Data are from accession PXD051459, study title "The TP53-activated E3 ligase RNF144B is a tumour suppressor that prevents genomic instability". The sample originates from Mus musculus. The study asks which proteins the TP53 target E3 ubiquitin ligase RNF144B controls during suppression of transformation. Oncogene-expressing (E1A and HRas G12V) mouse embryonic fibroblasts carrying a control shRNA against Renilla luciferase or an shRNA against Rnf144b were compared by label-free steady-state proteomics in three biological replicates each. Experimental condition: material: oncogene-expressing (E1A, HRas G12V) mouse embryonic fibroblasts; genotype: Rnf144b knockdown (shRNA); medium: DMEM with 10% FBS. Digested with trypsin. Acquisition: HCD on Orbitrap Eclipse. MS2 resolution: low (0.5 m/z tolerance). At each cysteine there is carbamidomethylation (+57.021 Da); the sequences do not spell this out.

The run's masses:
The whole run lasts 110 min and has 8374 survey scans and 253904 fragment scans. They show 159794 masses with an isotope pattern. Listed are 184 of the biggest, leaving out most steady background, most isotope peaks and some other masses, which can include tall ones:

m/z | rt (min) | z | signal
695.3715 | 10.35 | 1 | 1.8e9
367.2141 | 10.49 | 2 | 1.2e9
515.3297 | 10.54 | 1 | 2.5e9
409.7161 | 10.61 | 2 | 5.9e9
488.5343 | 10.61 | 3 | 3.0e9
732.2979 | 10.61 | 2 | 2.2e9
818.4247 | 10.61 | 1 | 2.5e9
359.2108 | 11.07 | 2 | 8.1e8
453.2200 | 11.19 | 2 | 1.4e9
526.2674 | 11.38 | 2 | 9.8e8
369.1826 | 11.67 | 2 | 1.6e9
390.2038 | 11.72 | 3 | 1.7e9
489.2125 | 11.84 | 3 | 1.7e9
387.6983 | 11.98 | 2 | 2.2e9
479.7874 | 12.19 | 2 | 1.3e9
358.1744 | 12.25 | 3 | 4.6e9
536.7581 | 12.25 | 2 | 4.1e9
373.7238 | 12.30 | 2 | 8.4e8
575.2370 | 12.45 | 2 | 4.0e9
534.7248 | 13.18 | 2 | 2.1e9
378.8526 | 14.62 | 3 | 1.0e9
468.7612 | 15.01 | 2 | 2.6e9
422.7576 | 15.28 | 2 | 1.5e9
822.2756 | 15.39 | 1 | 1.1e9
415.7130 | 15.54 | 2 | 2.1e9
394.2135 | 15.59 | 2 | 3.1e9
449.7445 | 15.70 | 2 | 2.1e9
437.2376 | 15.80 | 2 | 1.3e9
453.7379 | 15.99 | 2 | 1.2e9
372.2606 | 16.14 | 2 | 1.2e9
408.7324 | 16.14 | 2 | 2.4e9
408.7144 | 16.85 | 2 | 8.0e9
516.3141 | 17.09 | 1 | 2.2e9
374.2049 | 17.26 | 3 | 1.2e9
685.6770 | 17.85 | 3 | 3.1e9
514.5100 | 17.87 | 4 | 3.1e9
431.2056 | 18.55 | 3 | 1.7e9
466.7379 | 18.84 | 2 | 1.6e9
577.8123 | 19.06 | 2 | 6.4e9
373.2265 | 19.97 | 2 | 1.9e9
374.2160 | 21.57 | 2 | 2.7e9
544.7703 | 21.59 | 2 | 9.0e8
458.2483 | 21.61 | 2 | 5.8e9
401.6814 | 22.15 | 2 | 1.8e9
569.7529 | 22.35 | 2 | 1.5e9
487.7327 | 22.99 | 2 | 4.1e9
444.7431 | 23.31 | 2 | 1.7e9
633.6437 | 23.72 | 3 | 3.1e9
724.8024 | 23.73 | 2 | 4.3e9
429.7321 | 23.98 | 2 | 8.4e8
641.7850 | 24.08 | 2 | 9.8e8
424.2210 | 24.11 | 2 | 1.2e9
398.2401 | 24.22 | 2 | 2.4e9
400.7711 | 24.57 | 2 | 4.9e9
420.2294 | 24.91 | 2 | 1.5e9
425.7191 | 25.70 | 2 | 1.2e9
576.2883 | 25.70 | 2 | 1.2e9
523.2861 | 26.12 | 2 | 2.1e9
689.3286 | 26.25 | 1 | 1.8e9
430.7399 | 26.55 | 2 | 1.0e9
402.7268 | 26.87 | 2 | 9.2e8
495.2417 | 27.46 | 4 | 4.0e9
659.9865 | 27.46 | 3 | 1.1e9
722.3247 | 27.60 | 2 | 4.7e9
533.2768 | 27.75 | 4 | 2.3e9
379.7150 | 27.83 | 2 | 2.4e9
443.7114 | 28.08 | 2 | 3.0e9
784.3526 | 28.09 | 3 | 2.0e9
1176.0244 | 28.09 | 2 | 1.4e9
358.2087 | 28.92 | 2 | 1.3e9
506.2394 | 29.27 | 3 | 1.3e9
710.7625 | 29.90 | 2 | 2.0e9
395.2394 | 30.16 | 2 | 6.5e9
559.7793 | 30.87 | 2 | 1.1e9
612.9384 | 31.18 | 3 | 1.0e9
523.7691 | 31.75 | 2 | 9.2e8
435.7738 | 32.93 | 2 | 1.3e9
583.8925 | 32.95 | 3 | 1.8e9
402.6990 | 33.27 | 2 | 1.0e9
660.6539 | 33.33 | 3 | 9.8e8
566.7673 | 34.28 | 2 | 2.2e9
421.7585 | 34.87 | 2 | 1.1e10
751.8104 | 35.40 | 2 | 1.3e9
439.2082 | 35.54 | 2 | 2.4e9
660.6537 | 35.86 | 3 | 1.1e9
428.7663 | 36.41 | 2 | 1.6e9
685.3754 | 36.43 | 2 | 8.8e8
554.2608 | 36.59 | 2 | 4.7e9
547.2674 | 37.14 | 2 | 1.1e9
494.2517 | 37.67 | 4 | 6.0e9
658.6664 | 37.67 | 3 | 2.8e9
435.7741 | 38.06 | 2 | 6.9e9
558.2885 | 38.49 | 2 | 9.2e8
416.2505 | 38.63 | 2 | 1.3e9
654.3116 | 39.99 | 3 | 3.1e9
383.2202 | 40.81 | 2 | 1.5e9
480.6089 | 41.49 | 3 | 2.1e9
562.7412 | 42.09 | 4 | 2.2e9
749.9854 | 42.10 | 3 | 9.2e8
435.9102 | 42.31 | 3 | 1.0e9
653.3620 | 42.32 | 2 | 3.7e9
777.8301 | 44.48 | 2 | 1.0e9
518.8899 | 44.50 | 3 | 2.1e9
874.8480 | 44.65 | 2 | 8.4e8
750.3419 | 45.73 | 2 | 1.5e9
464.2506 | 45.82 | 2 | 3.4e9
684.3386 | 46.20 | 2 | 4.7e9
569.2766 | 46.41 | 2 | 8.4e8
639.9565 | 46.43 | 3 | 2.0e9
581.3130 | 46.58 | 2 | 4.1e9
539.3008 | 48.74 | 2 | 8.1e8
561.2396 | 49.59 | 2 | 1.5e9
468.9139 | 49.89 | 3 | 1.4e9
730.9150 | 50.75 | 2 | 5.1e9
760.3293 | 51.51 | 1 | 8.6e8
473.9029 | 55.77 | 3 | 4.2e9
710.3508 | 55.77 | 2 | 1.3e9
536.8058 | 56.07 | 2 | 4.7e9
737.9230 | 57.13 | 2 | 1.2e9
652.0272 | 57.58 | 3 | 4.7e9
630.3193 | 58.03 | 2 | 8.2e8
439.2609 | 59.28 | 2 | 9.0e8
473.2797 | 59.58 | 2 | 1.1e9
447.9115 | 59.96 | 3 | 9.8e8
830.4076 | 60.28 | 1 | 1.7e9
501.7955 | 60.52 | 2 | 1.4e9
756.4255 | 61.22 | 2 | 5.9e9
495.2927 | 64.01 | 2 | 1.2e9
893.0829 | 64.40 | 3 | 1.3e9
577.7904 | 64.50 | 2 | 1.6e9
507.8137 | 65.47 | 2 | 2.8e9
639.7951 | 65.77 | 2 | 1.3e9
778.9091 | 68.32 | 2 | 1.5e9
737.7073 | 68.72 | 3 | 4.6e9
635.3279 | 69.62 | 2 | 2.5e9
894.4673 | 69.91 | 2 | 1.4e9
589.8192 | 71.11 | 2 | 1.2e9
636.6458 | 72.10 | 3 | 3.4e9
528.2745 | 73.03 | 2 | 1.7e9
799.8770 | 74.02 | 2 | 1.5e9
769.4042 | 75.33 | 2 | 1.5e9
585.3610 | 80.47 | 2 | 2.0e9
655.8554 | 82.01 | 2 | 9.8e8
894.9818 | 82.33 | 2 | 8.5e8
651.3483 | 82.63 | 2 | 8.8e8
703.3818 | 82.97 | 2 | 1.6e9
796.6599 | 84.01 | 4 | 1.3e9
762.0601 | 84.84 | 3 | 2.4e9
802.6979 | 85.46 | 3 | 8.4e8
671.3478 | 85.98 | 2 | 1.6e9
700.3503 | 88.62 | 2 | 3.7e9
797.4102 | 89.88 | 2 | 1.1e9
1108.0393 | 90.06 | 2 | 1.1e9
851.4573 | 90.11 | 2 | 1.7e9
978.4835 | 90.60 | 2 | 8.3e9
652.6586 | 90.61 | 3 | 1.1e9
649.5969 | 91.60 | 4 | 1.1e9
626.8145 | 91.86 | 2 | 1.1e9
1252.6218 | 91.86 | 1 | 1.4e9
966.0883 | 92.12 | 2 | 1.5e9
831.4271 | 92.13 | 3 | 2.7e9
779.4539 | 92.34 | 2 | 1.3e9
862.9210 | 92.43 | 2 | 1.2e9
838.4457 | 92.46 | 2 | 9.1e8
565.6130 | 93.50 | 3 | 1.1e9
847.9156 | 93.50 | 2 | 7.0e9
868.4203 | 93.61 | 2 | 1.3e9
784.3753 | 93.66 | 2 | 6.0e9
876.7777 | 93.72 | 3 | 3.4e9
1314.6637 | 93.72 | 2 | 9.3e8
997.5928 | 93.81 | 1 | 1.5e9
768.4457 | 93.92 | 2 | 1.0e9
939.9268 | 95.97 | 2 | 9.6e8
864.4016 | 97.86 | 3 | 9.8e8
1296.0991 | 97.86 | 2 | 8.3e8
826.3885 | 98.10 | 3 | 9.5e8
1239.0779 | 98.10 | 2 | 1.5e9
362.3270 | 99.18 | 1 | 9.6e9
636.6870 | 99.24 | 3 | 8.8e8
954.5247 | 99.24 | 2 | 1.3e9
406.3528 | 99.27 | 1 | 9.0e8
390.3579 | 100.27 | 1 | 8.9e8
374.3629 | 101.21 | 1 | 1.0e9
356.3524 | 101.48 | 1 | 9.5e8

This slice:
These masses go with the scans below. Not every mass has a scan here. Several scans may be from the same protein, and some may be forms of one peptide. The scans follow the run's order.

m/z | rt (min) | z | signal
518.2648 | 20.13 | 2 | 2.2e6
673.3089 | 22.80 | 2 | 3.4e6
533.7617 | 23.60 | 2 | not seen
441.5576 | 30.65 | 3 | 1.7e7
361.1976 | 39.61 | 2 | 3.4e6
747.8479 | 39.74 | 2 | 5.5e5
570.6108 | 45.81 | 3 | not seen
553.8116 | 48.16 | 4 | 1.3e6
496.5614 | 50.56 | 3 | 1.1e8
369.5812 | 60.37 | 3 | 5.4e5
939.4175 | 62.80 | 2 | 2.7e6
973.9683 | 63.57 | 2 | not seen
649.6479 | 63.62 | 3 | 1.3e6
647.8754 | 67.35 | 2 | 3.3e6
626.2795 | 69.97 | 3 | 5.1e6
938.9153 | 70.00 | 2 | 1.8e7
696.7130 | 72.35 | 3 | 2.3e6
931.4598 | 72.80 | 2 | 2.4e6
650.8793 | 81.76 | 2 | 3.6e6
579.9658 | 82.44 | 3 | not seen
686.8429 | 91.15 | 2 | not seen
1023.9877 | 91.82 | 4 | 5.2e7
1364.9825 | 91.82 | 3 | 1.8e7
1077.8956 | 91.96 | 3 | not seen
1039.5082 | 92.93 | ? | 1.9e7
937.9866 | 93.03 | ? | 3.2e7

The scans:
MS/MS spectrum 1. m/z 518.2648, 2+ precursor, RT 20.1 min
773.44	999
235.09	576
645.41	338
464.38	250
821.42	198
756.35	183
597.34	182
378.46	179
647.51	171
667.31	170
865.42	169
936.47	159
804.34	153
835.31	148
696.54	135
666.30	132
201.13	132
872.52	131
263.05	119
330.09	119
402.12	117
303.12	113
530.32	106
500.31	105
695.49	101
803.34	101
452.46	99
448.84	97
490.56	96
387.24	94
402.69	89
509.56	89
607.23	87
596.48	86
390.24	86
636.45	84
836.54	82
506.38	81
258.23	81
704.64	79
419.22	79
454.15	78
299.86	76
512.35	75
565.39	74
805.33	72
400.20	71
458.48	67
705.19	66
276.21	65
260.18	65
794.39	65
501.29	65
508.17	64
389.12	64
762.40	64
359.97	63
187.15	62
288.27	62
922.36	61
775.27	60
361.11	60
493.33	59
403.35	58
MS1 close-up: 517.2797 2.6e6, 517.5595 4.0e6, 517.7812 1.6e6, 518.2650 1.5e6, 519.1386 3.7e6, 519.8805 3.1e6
Leading candidate: YVQDNLQR
Chance of being right: 98%
Protein: Methionine synthase reductase (Mtrr, Q8C1A3)
Matched peaks: [(773.44, "y6"), (235.09, "a2"), (645.41, "y5"), (756.35, "y6-NH3"), (872.52, "y7"), (263.05, "b2"), (303.12, "y2"), (530.32, "y4"), (387.24, "y6 2+"), (509.56, "precursor-H2O 2+"), (506.38, "b4"), (512.35, "y4-H2O")]

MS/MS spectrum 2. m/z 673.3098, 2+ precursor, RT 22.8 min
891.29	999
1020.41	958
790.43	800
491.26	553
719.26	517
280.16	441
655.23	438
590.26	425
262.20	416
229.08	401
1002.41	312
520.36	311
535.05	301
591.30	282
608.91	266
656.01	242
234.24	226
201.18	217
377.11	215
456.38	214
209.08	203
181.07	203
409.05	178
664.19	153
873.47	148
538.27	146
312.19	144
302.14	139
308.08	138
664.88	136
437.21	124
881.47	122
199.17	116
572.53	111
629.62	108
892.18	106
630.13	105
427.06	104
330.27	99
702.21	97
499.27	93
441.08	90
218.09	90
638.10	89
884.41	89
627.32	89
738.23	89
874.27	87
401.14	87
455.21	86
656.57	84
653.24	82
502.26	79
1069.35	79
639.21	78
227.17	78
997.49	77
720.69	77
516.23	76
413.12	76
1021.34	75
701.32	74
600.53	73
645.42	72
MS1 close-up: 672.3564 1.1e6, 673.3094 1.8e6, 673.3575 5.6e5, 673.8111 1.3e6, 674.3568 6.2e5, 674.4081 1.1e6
Leading candidate: EPVETAEVNN(deam)DK
Chance of being right: 98%
Protein: Anamorsin (Ciapin1, Q8WTY4)
Matched peaks: [(891.29, "y8"), (1020.41, "y9"), (790.43, "y7"), (491.26, "y4"), (719.26, "y6"), (590.26, "y5"), (262.20, "y2"), (608.91, "y11 2+"), (377.11, "y3"), (209.08, "b2-H2O"), (664.19, "precursor-H2O 2+"), (873.47, "y8-H2O"), (538.27, "b5-H2O"), (308.08, "b3-H2O"), (437.21, "b4-H2O"), (199.17, "a2"), (892.18, "y8 isotope"), (427.06, "a4"), (702.21, "y6-NH3"), (627.32, "b6"), (738.23, "b7-H2O"), (455.21, "b4"), (227.17, "b2"), (1021.34, "y9 isotope"), (701.32, "y6-H2O")]

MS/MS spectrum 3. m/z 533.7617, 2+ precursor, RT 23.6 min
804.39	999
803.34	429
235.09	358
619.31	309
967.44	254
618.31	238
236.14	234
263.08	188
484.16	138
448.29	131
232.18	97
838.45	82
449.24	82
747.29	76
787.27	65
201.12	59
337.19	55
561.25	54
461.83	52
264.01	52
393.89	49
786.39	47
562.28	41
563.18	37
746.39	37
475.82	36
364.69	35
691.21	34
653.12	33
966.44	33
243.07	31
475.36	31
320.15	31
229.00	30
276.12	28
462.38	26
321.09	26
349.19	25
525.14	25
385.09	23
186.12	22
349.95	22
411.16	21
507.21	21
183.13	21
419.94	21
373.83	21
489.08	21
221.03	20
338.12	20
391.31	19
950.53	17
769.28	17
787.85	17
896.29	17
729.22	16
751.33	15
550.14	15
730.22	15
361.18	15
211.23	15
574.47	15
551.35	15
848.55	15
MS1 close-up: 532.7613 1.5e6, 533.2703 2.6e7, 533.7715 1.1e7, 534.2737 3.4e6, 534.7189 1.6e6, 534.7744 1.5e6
Leading candidate: VYGQ(deam)GLSEGR
Chance of being right: 98%
Protein: Filamin-B (Flnb, Q80X90)
Matched peaks: [(804.39, "y8"), (235.09, "a2"), (619.31, "b6"), (967.44, "y9"), (618.31, "y6"), (263.08, "b2"), (484.16, "y9 2+"), (448.29, "y4"), (232.18, "y2"), (449.24, "b4"), (747.29, "y7"), (787.27, "y8-NH3"), (561.25, "y5"), (786.39, "y8-H2O"), (320.15, "b3"), (361.18, "y3")]

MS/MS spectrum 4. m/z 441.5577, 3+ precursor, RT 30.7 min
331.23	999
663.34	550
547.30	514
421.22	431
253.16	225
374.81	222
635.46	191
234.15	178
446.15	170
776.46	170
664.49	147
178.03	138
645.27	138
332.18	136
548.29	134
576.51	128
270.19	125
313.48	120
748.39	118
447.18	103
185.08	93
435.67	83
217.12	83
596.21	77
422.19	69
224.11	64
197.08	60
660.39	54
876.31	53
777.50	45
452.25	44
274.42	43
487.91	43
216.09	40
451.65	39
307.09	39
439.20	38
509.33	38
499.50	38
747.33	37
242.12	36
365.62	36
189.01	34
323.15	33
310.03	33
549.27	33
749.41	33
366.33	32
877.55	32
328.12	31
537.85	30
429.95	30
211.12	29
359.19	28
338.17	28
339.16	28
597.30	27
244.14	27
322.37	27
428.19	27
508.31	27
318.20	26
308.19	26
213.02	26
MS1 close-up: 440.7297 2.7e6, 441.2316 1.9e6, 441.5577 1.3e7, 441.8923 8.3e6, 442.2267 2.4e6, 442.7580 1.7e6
Leading candidate: TKTDSESWQIK
Chance of being right: 70%
Protein: Alpha-1,3-mannosyl-glycoprotein 4-beta-N-acetylglucosaminyltransferase-like protein MGAT4D (Mgat4d, Q9D4R2), if the peptide is right
Matched peaks: [(331.23, "b3 or y5 2+"), (547.30, "y9 2+"), (446.15, "b4"), (645.27, "b6-NH3"), (435.67, "precursor-H2O 3+"), (439.20, "y7 2+"), (428.19, "b4-H2O")]

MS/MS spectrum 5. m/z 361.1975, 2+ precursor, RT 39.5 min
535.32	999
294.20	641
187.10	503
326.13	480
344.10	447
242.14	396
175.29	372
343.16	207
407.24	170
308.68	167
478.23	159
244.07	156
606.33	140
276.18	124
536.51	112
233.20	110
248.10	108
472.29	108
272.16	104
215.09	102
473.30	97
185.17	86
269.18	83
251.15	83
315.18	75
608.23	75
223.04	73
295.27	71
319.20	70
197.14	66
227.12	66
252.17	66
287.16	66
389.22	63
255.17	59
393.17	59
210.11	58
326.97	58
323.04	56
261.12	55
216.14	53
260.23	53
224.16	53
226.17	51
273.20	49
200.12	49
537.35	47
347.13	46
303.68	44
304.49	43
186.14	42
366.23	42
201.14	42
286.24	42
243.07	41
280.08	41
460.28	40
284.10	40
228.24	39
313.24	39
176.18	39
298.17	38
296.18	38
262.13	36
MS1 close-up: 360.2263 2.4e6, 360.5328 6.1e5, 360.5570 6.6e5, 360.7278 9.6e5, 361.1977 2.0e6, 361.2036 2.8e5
Leading candidate: DAGALFK
Chance of being right: 99%
Protein: Caspase-7 (Casp7, P97864)
Matched peaks: [(535.32, "y5"), (294.20, "y2"), (187.10, "b2"), (407.24, "y3"), (478.23, "y4"), (244.07, "b3"), (606.33, "y6"), (276.18, "y2-H2O"), (536.51, "y5 isotope"), (315.18, "b4"), (389.22, "y3-H2O"), (226.17, "b3-H2O")]

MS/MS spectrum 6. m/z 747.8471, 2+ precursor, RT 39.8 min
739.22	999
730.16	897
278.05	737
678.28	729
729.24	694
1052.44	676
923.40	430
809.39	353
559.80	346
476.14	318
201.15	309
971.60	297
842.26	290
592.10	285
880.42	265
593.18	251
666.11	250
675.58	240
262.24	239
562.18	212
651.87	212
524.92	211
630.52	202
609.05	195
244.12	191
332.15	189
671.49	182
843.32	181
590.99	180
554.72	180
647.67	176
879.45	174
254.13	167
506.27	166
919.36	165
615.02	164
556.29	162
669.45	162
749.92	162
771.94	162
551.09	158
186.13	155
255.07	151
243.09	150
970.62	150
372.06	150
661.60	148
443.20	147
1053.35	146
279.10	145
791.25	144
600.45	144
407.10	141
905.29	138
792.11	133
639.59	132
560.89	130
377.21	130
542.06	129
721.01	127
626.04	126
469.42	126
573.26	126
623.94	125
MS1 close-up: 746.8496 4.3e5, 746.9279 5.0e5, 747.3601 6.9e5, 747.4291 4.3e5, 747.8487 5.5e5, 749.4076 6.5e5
Leading candidate: SLGGQENMSDTLSR
Chance of being right: 99%
Protein: Methionine synthase reductase (Mtrr, Q8C1A3)
Matched peaks: [(739.22, "precursor-H2O 2+"), (678.28, "y6"), (1052.44, "y9"), (923.40, "y8"), (809.39, "y7"), (476.14, "y4"), (201.15, "b2"), (262.24, "y2"), (244.12, "y2-H2O"), (590.99, "y10 2+"), (443.20, "b5"), (1053.35, "y9 isotope"), (573.26, "y5-H2O")]

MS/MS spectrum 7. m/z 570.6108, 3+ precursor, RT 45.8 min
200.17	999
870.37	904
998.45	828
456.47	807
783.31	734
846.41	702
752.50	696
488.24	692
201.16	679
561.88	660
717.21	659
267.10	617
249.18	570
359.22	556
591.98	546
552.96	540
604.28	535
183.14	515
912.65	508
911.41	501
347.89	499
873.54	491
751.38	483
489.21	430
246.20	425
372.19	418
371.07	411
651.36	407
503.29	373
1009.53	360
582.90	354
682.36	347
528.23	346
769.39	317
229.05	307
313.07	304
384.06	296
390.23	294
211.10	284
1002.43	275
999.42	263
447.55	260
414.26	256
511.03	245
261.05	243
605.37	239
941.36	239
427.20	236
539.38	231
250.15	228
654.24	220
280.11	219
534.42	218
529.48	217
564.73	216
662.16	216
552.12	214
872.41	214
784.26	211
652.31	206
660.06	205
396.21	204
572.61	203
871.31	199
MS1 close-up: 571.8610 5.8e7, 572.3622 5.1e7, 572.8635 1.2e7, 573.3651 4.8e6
Leading candidate: AQITNPSGASTECFVK
Chance of being right: 99%
Protein: Filamin-B (Flnb, Q80X90)
Matched peaks: [(200.17, "b2"), (870.37, "y7"), (998.45, "y9"), (783.31, "y6"), (591.98, "y11 2+"), (246.20, "y2"), (682.36, "y5"), (528.23, "b5"), (769.39, "b8"), (999.42, "y9 isotope"), (414.26, "b4"), (941.36, "y8"), (534.42, "y10-H2O 2+"), (564.73, "precursor-H2O 3+"), (784.26, "y6 isotope"), (396.21, "b4-H2O"), (871.31, "y7 isotope")]

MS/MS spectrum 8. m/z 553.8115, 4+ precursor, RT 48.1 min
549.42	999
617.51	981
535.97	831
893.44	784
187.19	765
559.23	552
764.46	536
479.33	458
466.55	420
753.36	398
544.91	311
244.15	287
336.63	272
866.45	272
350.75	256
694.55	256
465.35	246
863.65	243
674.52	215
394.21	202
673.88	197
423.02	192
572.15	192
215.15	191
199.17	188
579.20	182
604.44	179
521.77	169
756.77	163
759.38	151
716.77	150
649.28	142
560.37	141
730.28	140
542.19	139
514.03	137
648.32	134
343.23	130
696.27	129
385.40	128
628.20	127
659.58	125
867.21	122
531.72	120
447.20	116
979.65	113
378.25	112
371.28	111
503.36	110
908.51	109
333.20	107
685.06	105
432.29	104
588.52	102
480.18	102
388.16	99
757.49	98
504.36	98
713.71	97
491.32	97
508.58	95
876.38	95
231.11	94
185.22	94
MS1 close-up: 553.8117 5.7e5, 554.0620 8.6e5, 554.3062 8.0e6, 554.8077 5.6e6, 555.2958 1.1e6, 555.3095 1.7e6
Leading candidate: IRPVPHSGLIYIIGHPEGEK
Chance of being right: 99%
Protein: Serine protease FAM111A (Fam111a, Q9D2L9)
Matched peaks: [(549.42, "precursor-H2O 4+"), (617.51, "b11 2+"), (535.97, "b10 2+"), (559.23, "y5"), (479.33, "b9 2+"), (466.55, "b4"), (753.36, "y7"), (866.45, "y8"), (350.75, "b6 2+"), (394.21, "b7 2+"), (673.88, "b12 2+"), (423.02, "b8 2+"), (572.15, "y10 2+"), (560.37, "y5 isotope"), (696.27, "y6"), (979.65, "y9"), (333.20, "y3"), (685.06, "y12 2+"), (713.71, "y13 2+"), (876.38, "b16 2+")]

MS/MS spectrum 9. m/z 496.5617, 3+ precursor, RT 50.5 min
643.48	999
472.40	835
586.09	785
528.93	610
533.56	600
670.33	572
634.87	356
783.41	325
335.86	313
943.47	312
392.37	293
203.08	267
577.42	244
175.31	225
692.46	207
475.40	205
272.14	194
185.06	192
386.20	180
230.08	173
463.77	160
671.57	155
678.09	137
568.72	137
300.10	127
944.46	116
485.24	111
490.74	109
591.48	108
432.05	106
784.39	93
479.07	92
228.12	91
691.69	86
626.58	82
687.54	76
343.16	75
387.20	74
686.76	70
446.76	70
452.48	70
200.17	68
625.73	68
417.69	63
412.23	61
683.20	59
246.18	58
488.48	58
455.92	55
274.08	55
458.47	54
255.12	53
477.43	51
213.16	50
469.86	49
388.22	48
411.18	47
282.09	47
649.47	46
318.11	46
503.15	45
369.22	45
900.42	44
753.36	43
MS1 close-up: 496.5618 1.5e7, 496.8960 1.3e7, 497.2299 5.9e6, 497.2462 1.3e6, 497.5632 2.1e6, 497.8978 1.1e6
Leading candidate: DSN(deam)NLCLHFNPR
Chance of being right: 80%
Not ruled out: DSNN(deam)LCLHFNPR (prob. 10%)
Protein: Galectin-1 (Lgals1, P16045)
Matched peaks (best match): [(643.48, "y10 2+"), (472.40, "y7 2+"), (586.09, "y9 2+"), (528.93, "y8 2+"), (670.33, "y5"), (783.41, "y6"), (335.86, "y5 2+"), (943.47, "y7"), (392.37, "y6 2+"), (203.08, "b2"), (272.14, "y2"), (185.06, "b2-H2O"), (386.20, "y3"), (300.10, "b3-H2O"), (944.46, "y7 isotope"), (490.74, "precursor-H2O 3+"), (432.05, "b4"), (784.39, "y6 isotope"), (686.76, "y11 2+"), (255.12, "y2-NH3"), (318.11, "b3"), (369.22, "y3-NH3")]

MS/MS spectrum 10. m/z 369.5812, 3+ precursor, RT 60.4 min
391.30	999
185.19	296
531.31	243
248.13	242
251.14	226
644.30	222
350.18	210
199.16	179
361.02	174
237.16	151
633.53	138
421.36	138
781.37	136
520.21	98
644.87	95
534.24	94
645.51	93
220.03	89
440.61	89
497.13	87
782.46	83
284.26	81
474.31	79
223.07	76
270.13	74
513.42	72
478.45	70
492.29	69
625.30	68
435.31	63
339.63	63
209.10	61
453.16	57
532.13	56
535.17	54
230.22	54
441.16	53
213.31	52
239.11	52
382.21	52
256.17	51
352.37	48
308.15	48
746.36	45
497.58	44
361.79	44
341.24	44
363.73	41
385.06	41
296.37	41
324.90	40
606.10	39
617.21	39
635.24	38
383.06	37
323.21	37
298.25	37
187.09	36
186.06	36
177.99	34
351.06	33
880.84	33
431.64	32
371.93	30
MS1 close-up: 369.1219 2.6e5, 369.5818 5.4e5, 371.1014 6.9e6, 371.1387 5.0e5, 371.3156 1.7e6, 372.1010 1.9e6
Leading candidate: ILVHLGLLTK
Chance of being right: 99%
Protein: Alpha-1,6-mannosylglycoprotein 6-beta-N-acetylglucosaminyltransferase A (Mgat5, Q8R4G6)
Matched peaks: [(391.30, "y7 2+"), (531.31, "y5"), (248.13, "y2"), (644.30, "y6"), (199.16, "a2"), (361.02, "y3"), (633.53, "b6"), (421.36, "b8-H2O 2+"), (781.37, "y7"), (440.61, "y8 2+"), (497.13, "y9 2+"), (782.46, "y7 isotope"), (474.31, "y4"), (209.10, "b2-H2O"), (532.13, "y5 isotope"), (746.36, "b7"), (298.25, "a3")]

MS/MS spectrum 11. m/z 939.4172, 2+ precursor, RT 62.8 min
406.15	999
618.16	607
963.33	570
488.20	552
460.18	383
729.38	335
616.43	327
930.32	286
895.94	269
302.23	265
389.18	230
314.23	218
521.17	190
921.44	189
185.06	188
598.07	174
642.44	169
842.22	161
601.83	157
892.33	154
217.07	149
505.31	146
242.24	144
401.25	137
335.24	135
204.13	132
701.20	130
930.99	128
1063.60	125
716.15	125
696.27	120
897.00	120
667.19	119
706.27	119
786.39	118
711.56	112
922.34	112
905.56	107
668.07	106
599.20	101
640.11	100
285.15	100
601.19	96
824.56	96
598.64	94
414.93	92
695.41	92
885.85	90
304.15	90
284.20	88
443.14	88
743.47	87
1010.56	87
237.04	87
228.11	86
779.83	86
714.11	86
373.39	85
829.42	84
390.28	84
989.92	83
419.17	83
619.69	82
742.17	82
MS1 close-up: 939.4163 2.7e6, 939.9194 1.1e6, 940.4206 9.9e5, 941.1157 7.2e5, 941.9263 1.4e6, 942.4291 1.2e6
Leading candidate: SPFGVQIGEACNPN(deam)ACR
Chance of being right: 98%
Protein: Filamin-B (Flnb, Q80X90)
Matched peaks: [(406.15, "y3"), (618.16, "y5"), (963.33, "y8"), (488.20, "b5"), (460.18, "a5"), (729.38, "b7"), (616.43, "b6"), (930.32, "precursor-H2O 2+"), (895.94, "y16 2+"), (389.18, "b4"), (521.17, "y4"), (185.06, "b2"), (892.33, "y7"), (335.24, "y2"), (786.39, "b8"), (601.19, "y5-NH3"), (304.15, "a3"), (390.28, "b4 isotope")]

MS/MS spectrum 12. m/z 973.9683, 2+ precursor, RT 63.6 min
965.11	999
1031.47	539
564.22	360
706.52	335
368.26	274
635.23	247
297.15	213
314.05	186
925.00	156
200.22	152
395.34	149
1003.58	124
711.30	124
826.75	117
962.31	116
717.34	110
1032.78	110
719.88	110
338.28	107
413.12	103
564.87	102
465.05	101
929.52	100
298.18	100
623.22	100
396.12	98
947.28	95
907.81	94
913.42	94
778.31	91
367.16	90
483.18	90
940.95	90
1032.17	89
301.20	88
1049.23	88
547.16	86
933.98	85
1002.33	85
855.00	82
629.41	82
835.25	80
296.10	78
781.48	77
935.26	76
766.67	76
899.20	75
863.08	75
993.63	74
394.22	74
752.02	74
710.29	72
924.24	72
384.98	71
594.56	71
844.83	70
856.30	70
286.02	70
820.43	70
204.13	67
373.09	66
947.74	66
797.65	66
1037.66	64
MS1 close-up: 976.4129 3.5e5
Leading candidate: QANVSEVMGPVEAAPEYR
Chance of being right: 99%
Protein: U4/U6 small nuclear ribonucleoprotein Prp31 (Prpf31, Q8CCF0)
Matched peaks: [(965.11, "precursor-H2O 2+"), (1031.47, "y9"), (564.22, "y4"), (706.52, "y6"), (635.23, "y5"), (297.15, "b3-NH3"), (314.05, "b3"), (711.30, "b7-NH3"), (338.28, "y2"), (413.12, "b4"), (483.18, "b5-NH3"), (547.16, "y4-NH3"), (835.25, "y7"), (296.10, "b3-H2O"), (710.29, "b7-H2O"), (286.02, "a3")]

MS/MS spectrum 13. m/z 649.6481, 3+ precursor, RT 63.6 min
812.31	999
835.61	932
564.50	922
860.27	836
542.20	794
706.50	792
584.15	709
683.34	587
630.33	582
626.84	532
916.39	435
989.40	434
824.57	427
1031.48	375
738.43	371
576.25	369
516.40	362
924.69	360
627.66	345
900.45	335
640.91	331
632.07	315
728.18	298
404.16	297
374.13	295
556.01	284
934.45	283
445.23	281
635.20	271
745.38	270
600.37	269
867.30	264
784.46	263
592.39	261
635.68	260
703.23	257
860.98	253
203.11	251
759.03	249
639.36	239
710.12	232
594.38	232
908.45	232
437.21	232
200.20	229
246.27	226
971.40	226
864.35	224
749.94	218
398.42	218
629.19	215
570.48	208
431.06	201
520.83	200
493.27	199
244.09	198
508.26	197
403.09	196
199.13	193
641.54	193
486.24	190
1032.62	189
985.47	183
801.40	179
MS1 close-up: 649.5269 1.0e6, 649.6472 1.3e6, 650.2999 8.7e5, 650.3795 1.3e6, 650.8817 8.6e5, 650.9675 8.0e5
The same neutral mass as scan 12, in a different charge state and at about the same time. Shared peaks include that scan's y4, y5, y6, y7 and y9.
Leading candidate: QANVSEVMGPVEAAPEYR
Chance of being right: 99%
Protein: U4/U6 small nuclear ribonucleoprotein Prp31 (Prpf31, Q8CCF0)
Matched peaks: [(835.61, "y7"), (564.50, "y4"), (706.50, "y6"), (683.34, "b14-H2O 2+"), (916.39, "b9"), (1031.48, "y9"), (516.40, "y9 2+"), (934.45, "y8"), (635.20, "y5"), (200.20, "b2"), (629.19, "b6"), (1032.62, "y9 isotope")]

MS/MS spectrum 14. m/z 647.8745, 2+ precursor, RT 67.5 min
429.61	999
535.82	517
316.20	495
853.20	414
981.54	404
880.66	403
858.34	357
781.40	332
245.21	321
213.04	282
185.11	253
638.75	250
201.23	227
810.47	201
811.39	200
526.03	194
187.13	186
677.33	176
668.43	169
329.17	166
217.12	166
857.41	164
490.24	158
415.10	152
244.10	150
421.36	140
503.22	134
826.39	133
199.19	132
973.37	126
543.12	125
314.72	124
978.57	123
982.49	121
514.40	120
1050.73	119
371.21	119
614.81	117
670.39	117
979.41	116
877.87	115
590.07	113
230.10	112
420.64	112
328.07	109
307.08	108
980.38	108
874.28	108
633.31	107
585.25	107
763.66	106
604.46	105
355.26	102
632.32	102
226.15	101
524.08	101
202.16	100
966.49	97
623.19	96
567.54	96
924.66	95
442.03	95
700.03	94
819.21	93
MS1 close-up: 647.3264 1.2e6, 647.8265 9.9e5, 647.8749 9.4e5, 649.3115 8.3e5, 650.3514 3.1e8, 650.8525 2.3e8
Leading candidate: DEAVVLHLTLGK
Chance of being right: 99%
Protein: HEAT repeat-containing protein 1 (Heatr1, G3X9B1)
Matched peaks: [(316.20, "b3"), (880.66, "y8"), (781.40, "y7"), (245.21, "b2"), (526.03, "y10 2+"), (187.13, "y2-NH3"), (668.43, "y6"), (217.12, "a2"), (415.10, "b4"), (978.57, "b9"), (514.40, "b5 or y5-NH3"), (1050.73, "y10")]

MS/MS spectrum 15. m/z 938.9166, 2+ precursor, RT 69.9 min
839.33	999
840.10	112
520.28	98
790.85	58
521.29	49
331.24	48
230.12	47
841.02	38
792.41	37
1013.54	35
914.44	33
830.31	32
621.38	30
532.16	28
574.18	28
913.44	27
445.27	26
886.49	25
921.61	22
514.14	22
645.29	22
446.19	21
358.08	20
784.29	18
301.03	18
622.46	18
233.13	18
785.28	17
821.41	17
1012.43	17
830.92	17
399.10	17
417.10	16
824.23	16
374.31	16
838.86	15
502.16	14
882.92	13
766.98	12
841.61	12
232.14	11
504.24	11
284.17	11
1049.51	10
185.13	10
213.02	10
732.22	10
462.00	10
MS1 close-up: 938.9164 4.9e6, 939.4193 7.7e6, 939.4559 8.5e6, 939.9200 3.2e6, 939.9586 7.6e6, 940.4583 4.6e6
Leading candidate: DNADGTYQVEYTPFEK
Chance of being right: 90%
Protein: Filamin-B (Flnb, Q80X90)
Matched peaks: [(520.28, "y4"), (230.12, "b2"), (621.38, "y5"), (574.18, "b6"), (913.44, "y7"), (445.27, "a5")]

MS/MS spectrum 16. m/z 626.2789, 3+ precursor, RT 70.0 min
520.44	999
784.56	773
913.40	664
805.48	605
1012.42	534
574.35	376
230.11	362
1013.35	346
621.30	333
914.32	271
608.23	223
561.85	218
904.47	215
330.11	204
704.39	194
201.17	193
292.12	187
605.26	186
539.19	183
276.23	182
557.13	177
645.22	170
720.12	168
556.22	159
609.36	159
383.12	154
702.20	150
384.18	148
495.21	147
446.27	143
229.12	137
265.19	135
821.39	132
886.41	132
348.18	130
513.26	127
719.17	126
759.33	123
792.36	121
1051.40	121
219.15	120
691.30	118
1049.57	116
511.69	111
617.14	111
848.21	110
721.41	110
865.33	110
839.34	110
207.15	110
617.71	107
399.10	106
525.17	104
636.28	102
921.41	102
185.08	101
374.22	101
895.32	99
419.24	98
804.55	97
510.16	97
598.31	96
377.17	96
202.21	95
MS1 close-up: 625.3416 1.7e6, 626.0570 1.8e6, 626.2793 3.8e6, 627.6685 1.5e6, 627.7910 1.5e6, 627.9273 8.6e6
The same neutral mass as scan 15, in a different charge state and at about the same time. The peaks in common include that scan's b2, b6, y4, y5 and y7.
Leading candidate: DNADGTYQVEYTPFEK
Chance of being right: 99%
Protein: Filamin-B (Flnb, Q80X90)
Matched peaks: [(520.44, "y4"), (784.56, "y6"), (913.40, "y7"), (1012.42, "y8"), (574.35, "b6"), (230.11, "b2"), (1013.35, "y8 isotope"), (621.30, "y5"), (914.32, "y7 isotope"), (276.23, "y2"), (556.22, "b6-H2O"), (865.33, "b8")]

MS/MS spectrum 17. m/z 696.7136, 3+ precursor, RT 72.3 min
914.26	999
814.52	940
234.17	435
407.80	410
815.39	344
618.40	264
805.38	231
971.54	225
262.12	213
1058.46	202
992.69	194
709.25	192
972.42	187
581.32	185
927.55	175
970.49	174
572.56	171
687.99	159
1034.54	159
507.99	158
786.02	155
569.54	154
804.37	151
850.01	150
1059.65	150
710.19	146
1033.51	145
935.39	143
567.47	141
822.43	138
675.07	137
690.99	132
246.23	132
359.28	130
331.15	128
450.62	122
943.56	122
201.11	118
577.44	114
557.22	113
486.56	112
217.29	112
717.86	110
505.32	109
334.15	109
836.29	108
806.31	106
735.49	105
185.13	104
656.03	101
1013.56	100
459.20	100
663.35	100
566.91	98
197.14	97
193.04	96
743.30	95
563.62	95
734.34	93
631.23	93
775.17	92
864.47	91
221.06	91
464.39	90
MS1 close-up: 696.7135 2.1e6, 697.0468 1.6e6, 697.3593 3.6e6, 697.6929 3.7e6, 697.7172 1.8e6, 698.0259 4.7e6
Leading candidate: NFGAQNREPFIPVLSTAVK
Chance of being right: 99%
Protein: HEAT repeat-containing protein 1 (Heatr1, G3X9B1)
Matched peaks: [(914.26, "y17 2+"), (814.52, "y8"), (234.17, "a2"), (407.80, "y8 2+"), (815.39, "y8 isotope"), (618.40, "y6"), (971.54, "b18 2+"), (262.12, "b2"), (581.32, "b10 2+"), (927.55, "y9"), (507.99, "b9 2+"), (786.02, "y14 2+"), (850.01, "y15 2+"), (690.99, "precursor-H2O 3+"), (246.23, "y2"), (505.32, "y5"), (836.29, "b15 2+"), (459.20, "b8 2+"), (464.39, "y9 2+")]

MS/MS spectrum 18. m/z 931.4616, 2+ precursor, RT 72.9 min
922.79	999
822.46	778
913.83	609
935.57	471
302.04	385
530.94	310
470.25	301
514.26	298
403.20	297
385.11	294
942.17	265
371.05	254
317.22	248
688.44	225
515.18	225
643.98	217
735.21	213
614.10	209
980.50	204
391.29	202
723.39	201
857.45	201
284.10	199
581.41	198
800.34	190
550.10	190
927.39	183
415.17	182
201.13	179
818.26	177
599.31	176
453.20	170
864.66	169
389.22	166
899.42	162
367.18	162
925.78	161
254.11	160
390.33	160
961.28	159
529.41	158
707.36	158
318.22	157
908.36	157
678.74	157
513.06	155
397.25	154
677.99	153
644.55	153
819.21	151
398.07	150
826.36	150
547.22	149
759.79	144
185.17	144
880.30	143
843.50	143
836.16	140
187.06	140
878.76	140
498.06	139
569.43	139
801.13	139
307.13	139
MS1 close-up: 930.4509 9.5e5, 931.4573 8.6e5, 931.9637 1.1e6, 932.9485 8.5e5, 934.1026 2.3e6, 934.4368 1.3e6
Leading candidate: IN(deam)GETQPWLSTSTEGLK
Chance of being right: 55%
Protein: Interferon regulatory factor 2-binding protein 2 (Irf2bp2, E9Q1P8), if the peptide is right
Matched peaks: [(922.79, "precursor-H2O 2+"), (822.46, "y8"), (935.57, "y9"), (317.22, "y3"), (735.21, "y7"), (723.39, "b7-H2O"), (927.39, "b8"), (415.17, "b4"), (201.13, "a2"), (397.25, "b4-H2O"), (547.22, "y5")]

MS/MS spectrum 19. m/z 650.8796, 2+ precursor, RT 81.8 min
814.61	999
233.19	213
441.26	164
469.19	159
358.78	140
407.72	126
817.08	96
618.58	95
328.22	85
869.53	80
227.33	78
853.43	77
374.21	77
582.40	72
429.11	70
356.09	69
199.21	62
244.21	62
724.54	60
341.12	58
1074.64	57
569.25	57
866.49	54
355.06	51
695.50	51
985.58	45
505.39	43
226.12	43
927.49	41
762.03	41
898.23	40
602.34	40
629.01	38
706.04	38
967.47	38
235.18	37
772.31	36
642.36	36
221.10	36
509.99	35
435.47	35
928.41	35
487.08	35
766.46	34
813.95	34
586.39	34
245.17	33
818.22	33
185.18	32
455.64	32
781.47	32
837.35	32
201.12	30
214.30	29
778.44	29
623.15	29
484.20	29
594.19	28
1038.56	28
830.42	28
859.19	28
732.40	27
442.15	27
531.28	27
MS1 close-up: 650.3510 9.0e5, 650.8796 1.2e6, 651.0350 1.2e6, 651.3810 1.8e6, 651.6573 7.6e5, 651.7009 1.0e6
Against scan 17, the neutral mass is about 787.37 Da lighter. The peaks in common include scan 17's y5, y6, y8 and y8 2+.
Leading candidate: EPFIPVLSTAVK
Chance of being right: 99%
Protein: HEAT repeat-containing protein 1 (Heatr1, G3X9B1)
Matched peaks: [(814.61, "y8"), (469.19, "b4-H2O"), (407.72, "y8 2+"), (618.58, "y6"), (227.33, "b2"), (374.21, "b3"), (199.21, "a2"), (1074.64, "y10"), (505.39, "y5"), (778.44, "b7-H2O")]

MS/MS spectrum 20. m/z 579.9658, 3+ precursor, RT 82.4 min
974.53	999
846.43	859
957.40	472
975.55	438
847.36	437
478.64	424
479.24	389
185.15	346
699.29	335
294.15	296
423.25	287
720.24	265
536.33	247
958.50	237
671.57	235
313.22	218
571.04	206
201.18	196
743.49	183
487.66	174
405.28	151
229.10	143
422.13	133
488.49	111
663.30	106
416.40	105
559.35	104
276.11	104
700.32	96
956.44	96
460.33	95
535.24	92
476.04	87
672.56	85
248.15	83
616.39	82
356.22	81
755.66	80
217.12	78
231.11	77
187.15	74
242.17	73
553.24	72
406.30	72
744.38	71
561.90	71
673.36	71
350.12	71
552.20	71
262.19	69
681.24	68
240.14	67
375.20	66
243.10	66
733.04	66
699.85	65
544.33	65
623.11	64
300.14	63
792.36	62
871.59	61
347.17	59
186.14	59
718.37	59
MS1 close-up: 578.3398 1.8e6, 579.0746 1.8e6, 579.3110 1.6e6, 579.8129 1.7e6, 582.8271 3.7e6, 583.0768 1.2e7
Leading candidate: DLAPPPEECLQLISR
Chance of being right: 90%
Protein: Nuclear pore complex protein Nup88 (Nup88, Q8CEC0)
Matched peaks: [(720.24, "b7 or y12 2+"), (671.57, "y11 2+"), (201.18, "a2"), (229.10, "b2"), (416.40, "b8-H2O 2+"), (616.39, "y5"), (755.66, "y13 2+"), (561.90, "b10 2+"), (262.19, "y2"), (375.20, "y3"), (623.11, "y10 2+"), (300.14, "b3")]

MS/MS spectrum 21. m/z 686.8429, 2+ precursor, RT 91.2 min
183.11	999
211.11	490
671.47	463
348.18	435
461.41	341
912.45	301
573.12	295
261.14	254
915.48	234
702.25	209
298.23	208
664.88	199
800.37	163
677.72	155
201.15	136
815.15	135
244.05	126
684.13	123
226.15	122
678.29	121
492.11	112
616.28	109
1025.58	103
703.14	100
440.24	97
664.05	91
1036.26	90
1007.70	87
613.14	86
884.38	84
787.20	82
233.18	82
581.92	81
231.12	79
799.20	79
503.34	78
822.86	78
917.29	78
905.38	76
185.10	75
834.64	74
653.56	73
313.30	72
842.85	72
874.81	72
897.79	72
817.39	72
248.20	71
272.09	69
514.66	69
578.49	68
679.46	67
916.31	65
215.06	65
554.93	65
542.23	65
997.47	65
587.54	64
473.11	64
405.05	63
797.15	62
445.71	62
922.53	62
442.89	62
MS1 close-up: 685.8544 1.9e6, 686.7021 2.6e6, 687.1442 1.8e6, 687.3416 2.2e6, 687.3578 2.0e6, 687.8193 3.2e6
Leading candidate: PLSCDEPILSNK
Chance of being right: 99%
Protein: Phosphatidylethanolamine-binding protein 1 (Pebp1, P70296)
Matched peaks: [(183.11, "a2"), (211.11, "b2"), (671.47, "y6"), (348.18, "y3"), (461.41, "y4"), (912.45, "b8"), (573.12, "b5"), (261.14, "y2"), (915.48, "y8"), (702.25, "b6"), (298.23, "b3"), (800.37, "y7"), (677.72, "precursor-H2O 2+"), (244.05, "y2-NH3"), (1025.58, "b9"), (703.14, "b6 isotope"), (440.24, "b4-H2O"), (884.38, "a8"), (581.92, "y10 2+"), (799.20, "b7"), (916.31, "y8 isotope"), (997.47, "a9")]

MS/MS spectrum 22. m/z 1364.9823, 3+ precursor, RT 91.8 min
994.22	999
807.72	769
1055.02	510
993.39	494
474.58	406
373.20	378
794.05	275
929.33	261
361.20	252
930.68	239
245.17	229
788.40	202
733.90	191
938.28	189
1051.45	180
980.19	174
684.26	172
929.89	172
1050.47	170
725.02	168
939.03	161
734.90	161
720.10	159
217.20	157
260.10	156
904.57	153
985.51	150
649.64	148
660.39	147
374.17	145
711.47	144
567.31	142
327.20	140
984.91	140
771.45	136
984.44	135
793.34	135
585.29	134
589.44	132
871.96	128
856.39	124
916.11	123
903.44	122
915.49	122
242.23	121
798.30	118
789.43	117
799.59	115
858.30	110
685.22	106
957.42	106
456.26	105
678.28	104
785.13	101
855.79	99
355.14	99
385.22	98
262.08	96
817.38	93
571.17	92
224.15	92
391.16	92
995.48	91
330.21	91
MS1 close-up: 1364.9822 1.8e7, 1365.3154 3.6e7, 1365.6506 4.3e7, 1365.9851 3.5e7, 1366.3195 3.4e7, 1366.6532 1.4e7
Leading candidate: EDGTWGTEHREPAFPFQPGSITEVCITFDQADLTIK
Chance of being right: 90%
Protein: Galectin-1 (Lgals1, P16045)
Matched peaks: [(807.72, "b14 2+"), (1055.02, "y19 2+"), (993.39, "b17 2+"), (929.33, "b16 2+"), (361.20, "y3"), (788.40, "y7"), (733.90, "b13 2+"), (1050.47, "y9"), (260.10, "y2"), (660.39, "y6"), (585.29, "b10 2+"), (589.44, "y5"), (903.44, "y8"), (789.43, "y7 isotope"), (858.30, "b8-H2O"), (456.26, "y4-H2O"), (855.79, "b15 2+"), (571.17, "b5-H2O")]

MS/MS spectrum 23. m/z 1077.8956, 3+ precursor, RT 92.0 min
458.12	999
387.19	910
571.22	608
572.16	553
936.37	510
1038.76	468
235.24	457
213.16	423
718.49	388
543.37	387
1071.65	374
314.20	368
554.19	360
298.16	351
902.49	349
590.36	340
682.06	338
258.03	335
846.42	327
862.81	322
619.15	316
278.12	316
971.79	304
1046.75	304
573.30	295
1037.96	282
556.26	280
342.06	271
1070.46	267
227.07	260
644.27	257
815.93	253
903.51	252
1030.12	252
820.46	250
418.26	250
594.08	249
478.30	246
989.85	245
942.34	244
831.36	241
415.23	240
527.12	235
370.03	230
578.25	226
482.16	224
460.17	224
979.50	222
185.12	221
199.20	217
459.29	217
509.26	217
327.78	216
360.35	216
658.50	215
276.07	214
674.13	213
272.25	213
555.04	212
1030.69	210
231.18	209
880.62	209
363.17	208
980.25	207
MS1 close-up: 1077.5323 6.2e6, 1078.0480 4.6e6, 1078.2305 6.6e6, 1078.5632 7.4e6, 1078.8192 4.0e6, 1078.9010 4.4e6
Leading candidate: ETETEVLLLEHDVPHQPFSQAVLSFLPR
Chance of being right: 90%
Protein: Exosome complex exonuclease RRP44 (Dis3, Q9CSH3)
Matched peaks: [(936.37, "b16 2+"), (902.49, "y8"), (590.36, "b5"), (862.81, "y15 2+"), (619.15, "y5"), (1037.96, "y18 2+"), (342.06, "b3-H2O"), (903.51, "y8 isotope"), (831.36, "y7"), (272.25, "y2"), (1030.69, "y9"), (231.18, "b2 or b4 2+")]

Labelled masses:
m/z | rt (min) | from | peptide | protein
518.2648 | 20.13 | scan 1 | YVQDNLQR | Mtrr
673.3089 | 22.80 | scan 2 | EPVETAEVNN(deam)DK | Ciapin1
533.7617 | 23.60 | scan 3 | VYGQ(deam)GLSEGR | Flnb
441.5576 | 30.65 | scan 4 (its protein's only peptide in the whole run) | TKTDSESWQIK (uncertain) | Mgat4d, if the peptide is right (rests on one peptide)
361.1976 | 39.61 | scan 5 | DAGALFK | Casp7
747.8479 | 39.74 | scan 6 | SLGGQENMSDTLSR | Mtrr
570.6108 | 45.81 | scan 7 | AQITNPSGASTECFVK | Flnb
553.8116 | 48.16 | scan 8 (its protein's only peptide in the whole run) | IRPVPHSGLIYIIGHPEGEK | Fam111a (rests on one peptide)
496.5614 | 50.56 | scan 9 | DSN(deam)NLCLHFNPR (site uncertain) | Lgals1
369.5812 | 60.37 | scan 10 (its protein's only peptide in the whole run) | ILVHLGLLTK | Mgat5 (rests on one peptide)
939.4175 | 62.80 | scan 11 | SPFGVQIGEACNPN(deam)ACR | Flnb
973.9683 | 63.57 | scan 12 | QANVSEVMGPVEAAPEYR | Prpf31
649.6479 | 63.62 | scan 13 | QANVSEVMGPVEAAPEYR | Prpf31
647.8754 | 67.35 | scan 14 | DEAVVLHLTLGK | Heatr1
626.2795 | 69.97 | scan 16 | DNADGTYQVEYTPFEK | Flnb
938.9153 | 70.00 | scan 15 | DNADGTYQVEYTPFEK | Flnb
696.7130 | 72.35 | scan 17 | NFGAQNREPFIPVLSTAVK | Heatr1
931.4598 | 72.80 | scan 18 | IN(deam)GETQPWLSTSTEGLK (uncertain) | Irf2bp2, if the peptide is right
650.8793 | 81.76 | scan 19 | EPFIPVLSTAVK | Heatr1
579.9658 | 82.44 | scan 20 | DLAPPPEECLQLISR | Nup88
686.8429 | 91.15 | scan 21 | PLSCDEPILSNK | Pebp1
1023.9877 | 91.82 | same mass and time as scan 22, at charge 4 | EDGTWGTEHREPAFPFQPGSITEVCITFDQADLTIK | Lgals1
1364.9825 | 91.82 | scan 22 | EDGTWGTEHREPAFPFQPGSITEVCITFDQADLTIK | Lgals1
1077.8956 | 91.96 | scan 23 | ETETEVLLLEHDVPHQPFSQAVLSFLPR | Dis3
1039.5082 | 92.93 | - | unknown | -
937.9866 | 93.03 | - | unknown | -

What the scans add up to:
- Scans 1 and 6: 2 peptides of Methionine synthase reductase (Mtrr, Q8C1A3). These scans cover residues 156-169 and 622-629 of its 696 residues.
- Scans 3, 7, 11, 15 and 16: 4 peptides of Filamin-B (Flnb, Q80X90). These scans cover residues 440-456, 1268-1299 and 2007-2016 of its 2602 residues.
- Scans 9 and 22: 2 peptides of Galectin-1 (Lgals1, P16045). These scans cover residues 38-49 and 65-100 of its 135 residues.
- Scans 14, 17 and 19: 3 peptides of HEAT repeat-containing protein 1 (Heatr1, G3X9B1). These scans cover residues 1055-1066 and 1679-1697 of its 2143 residues.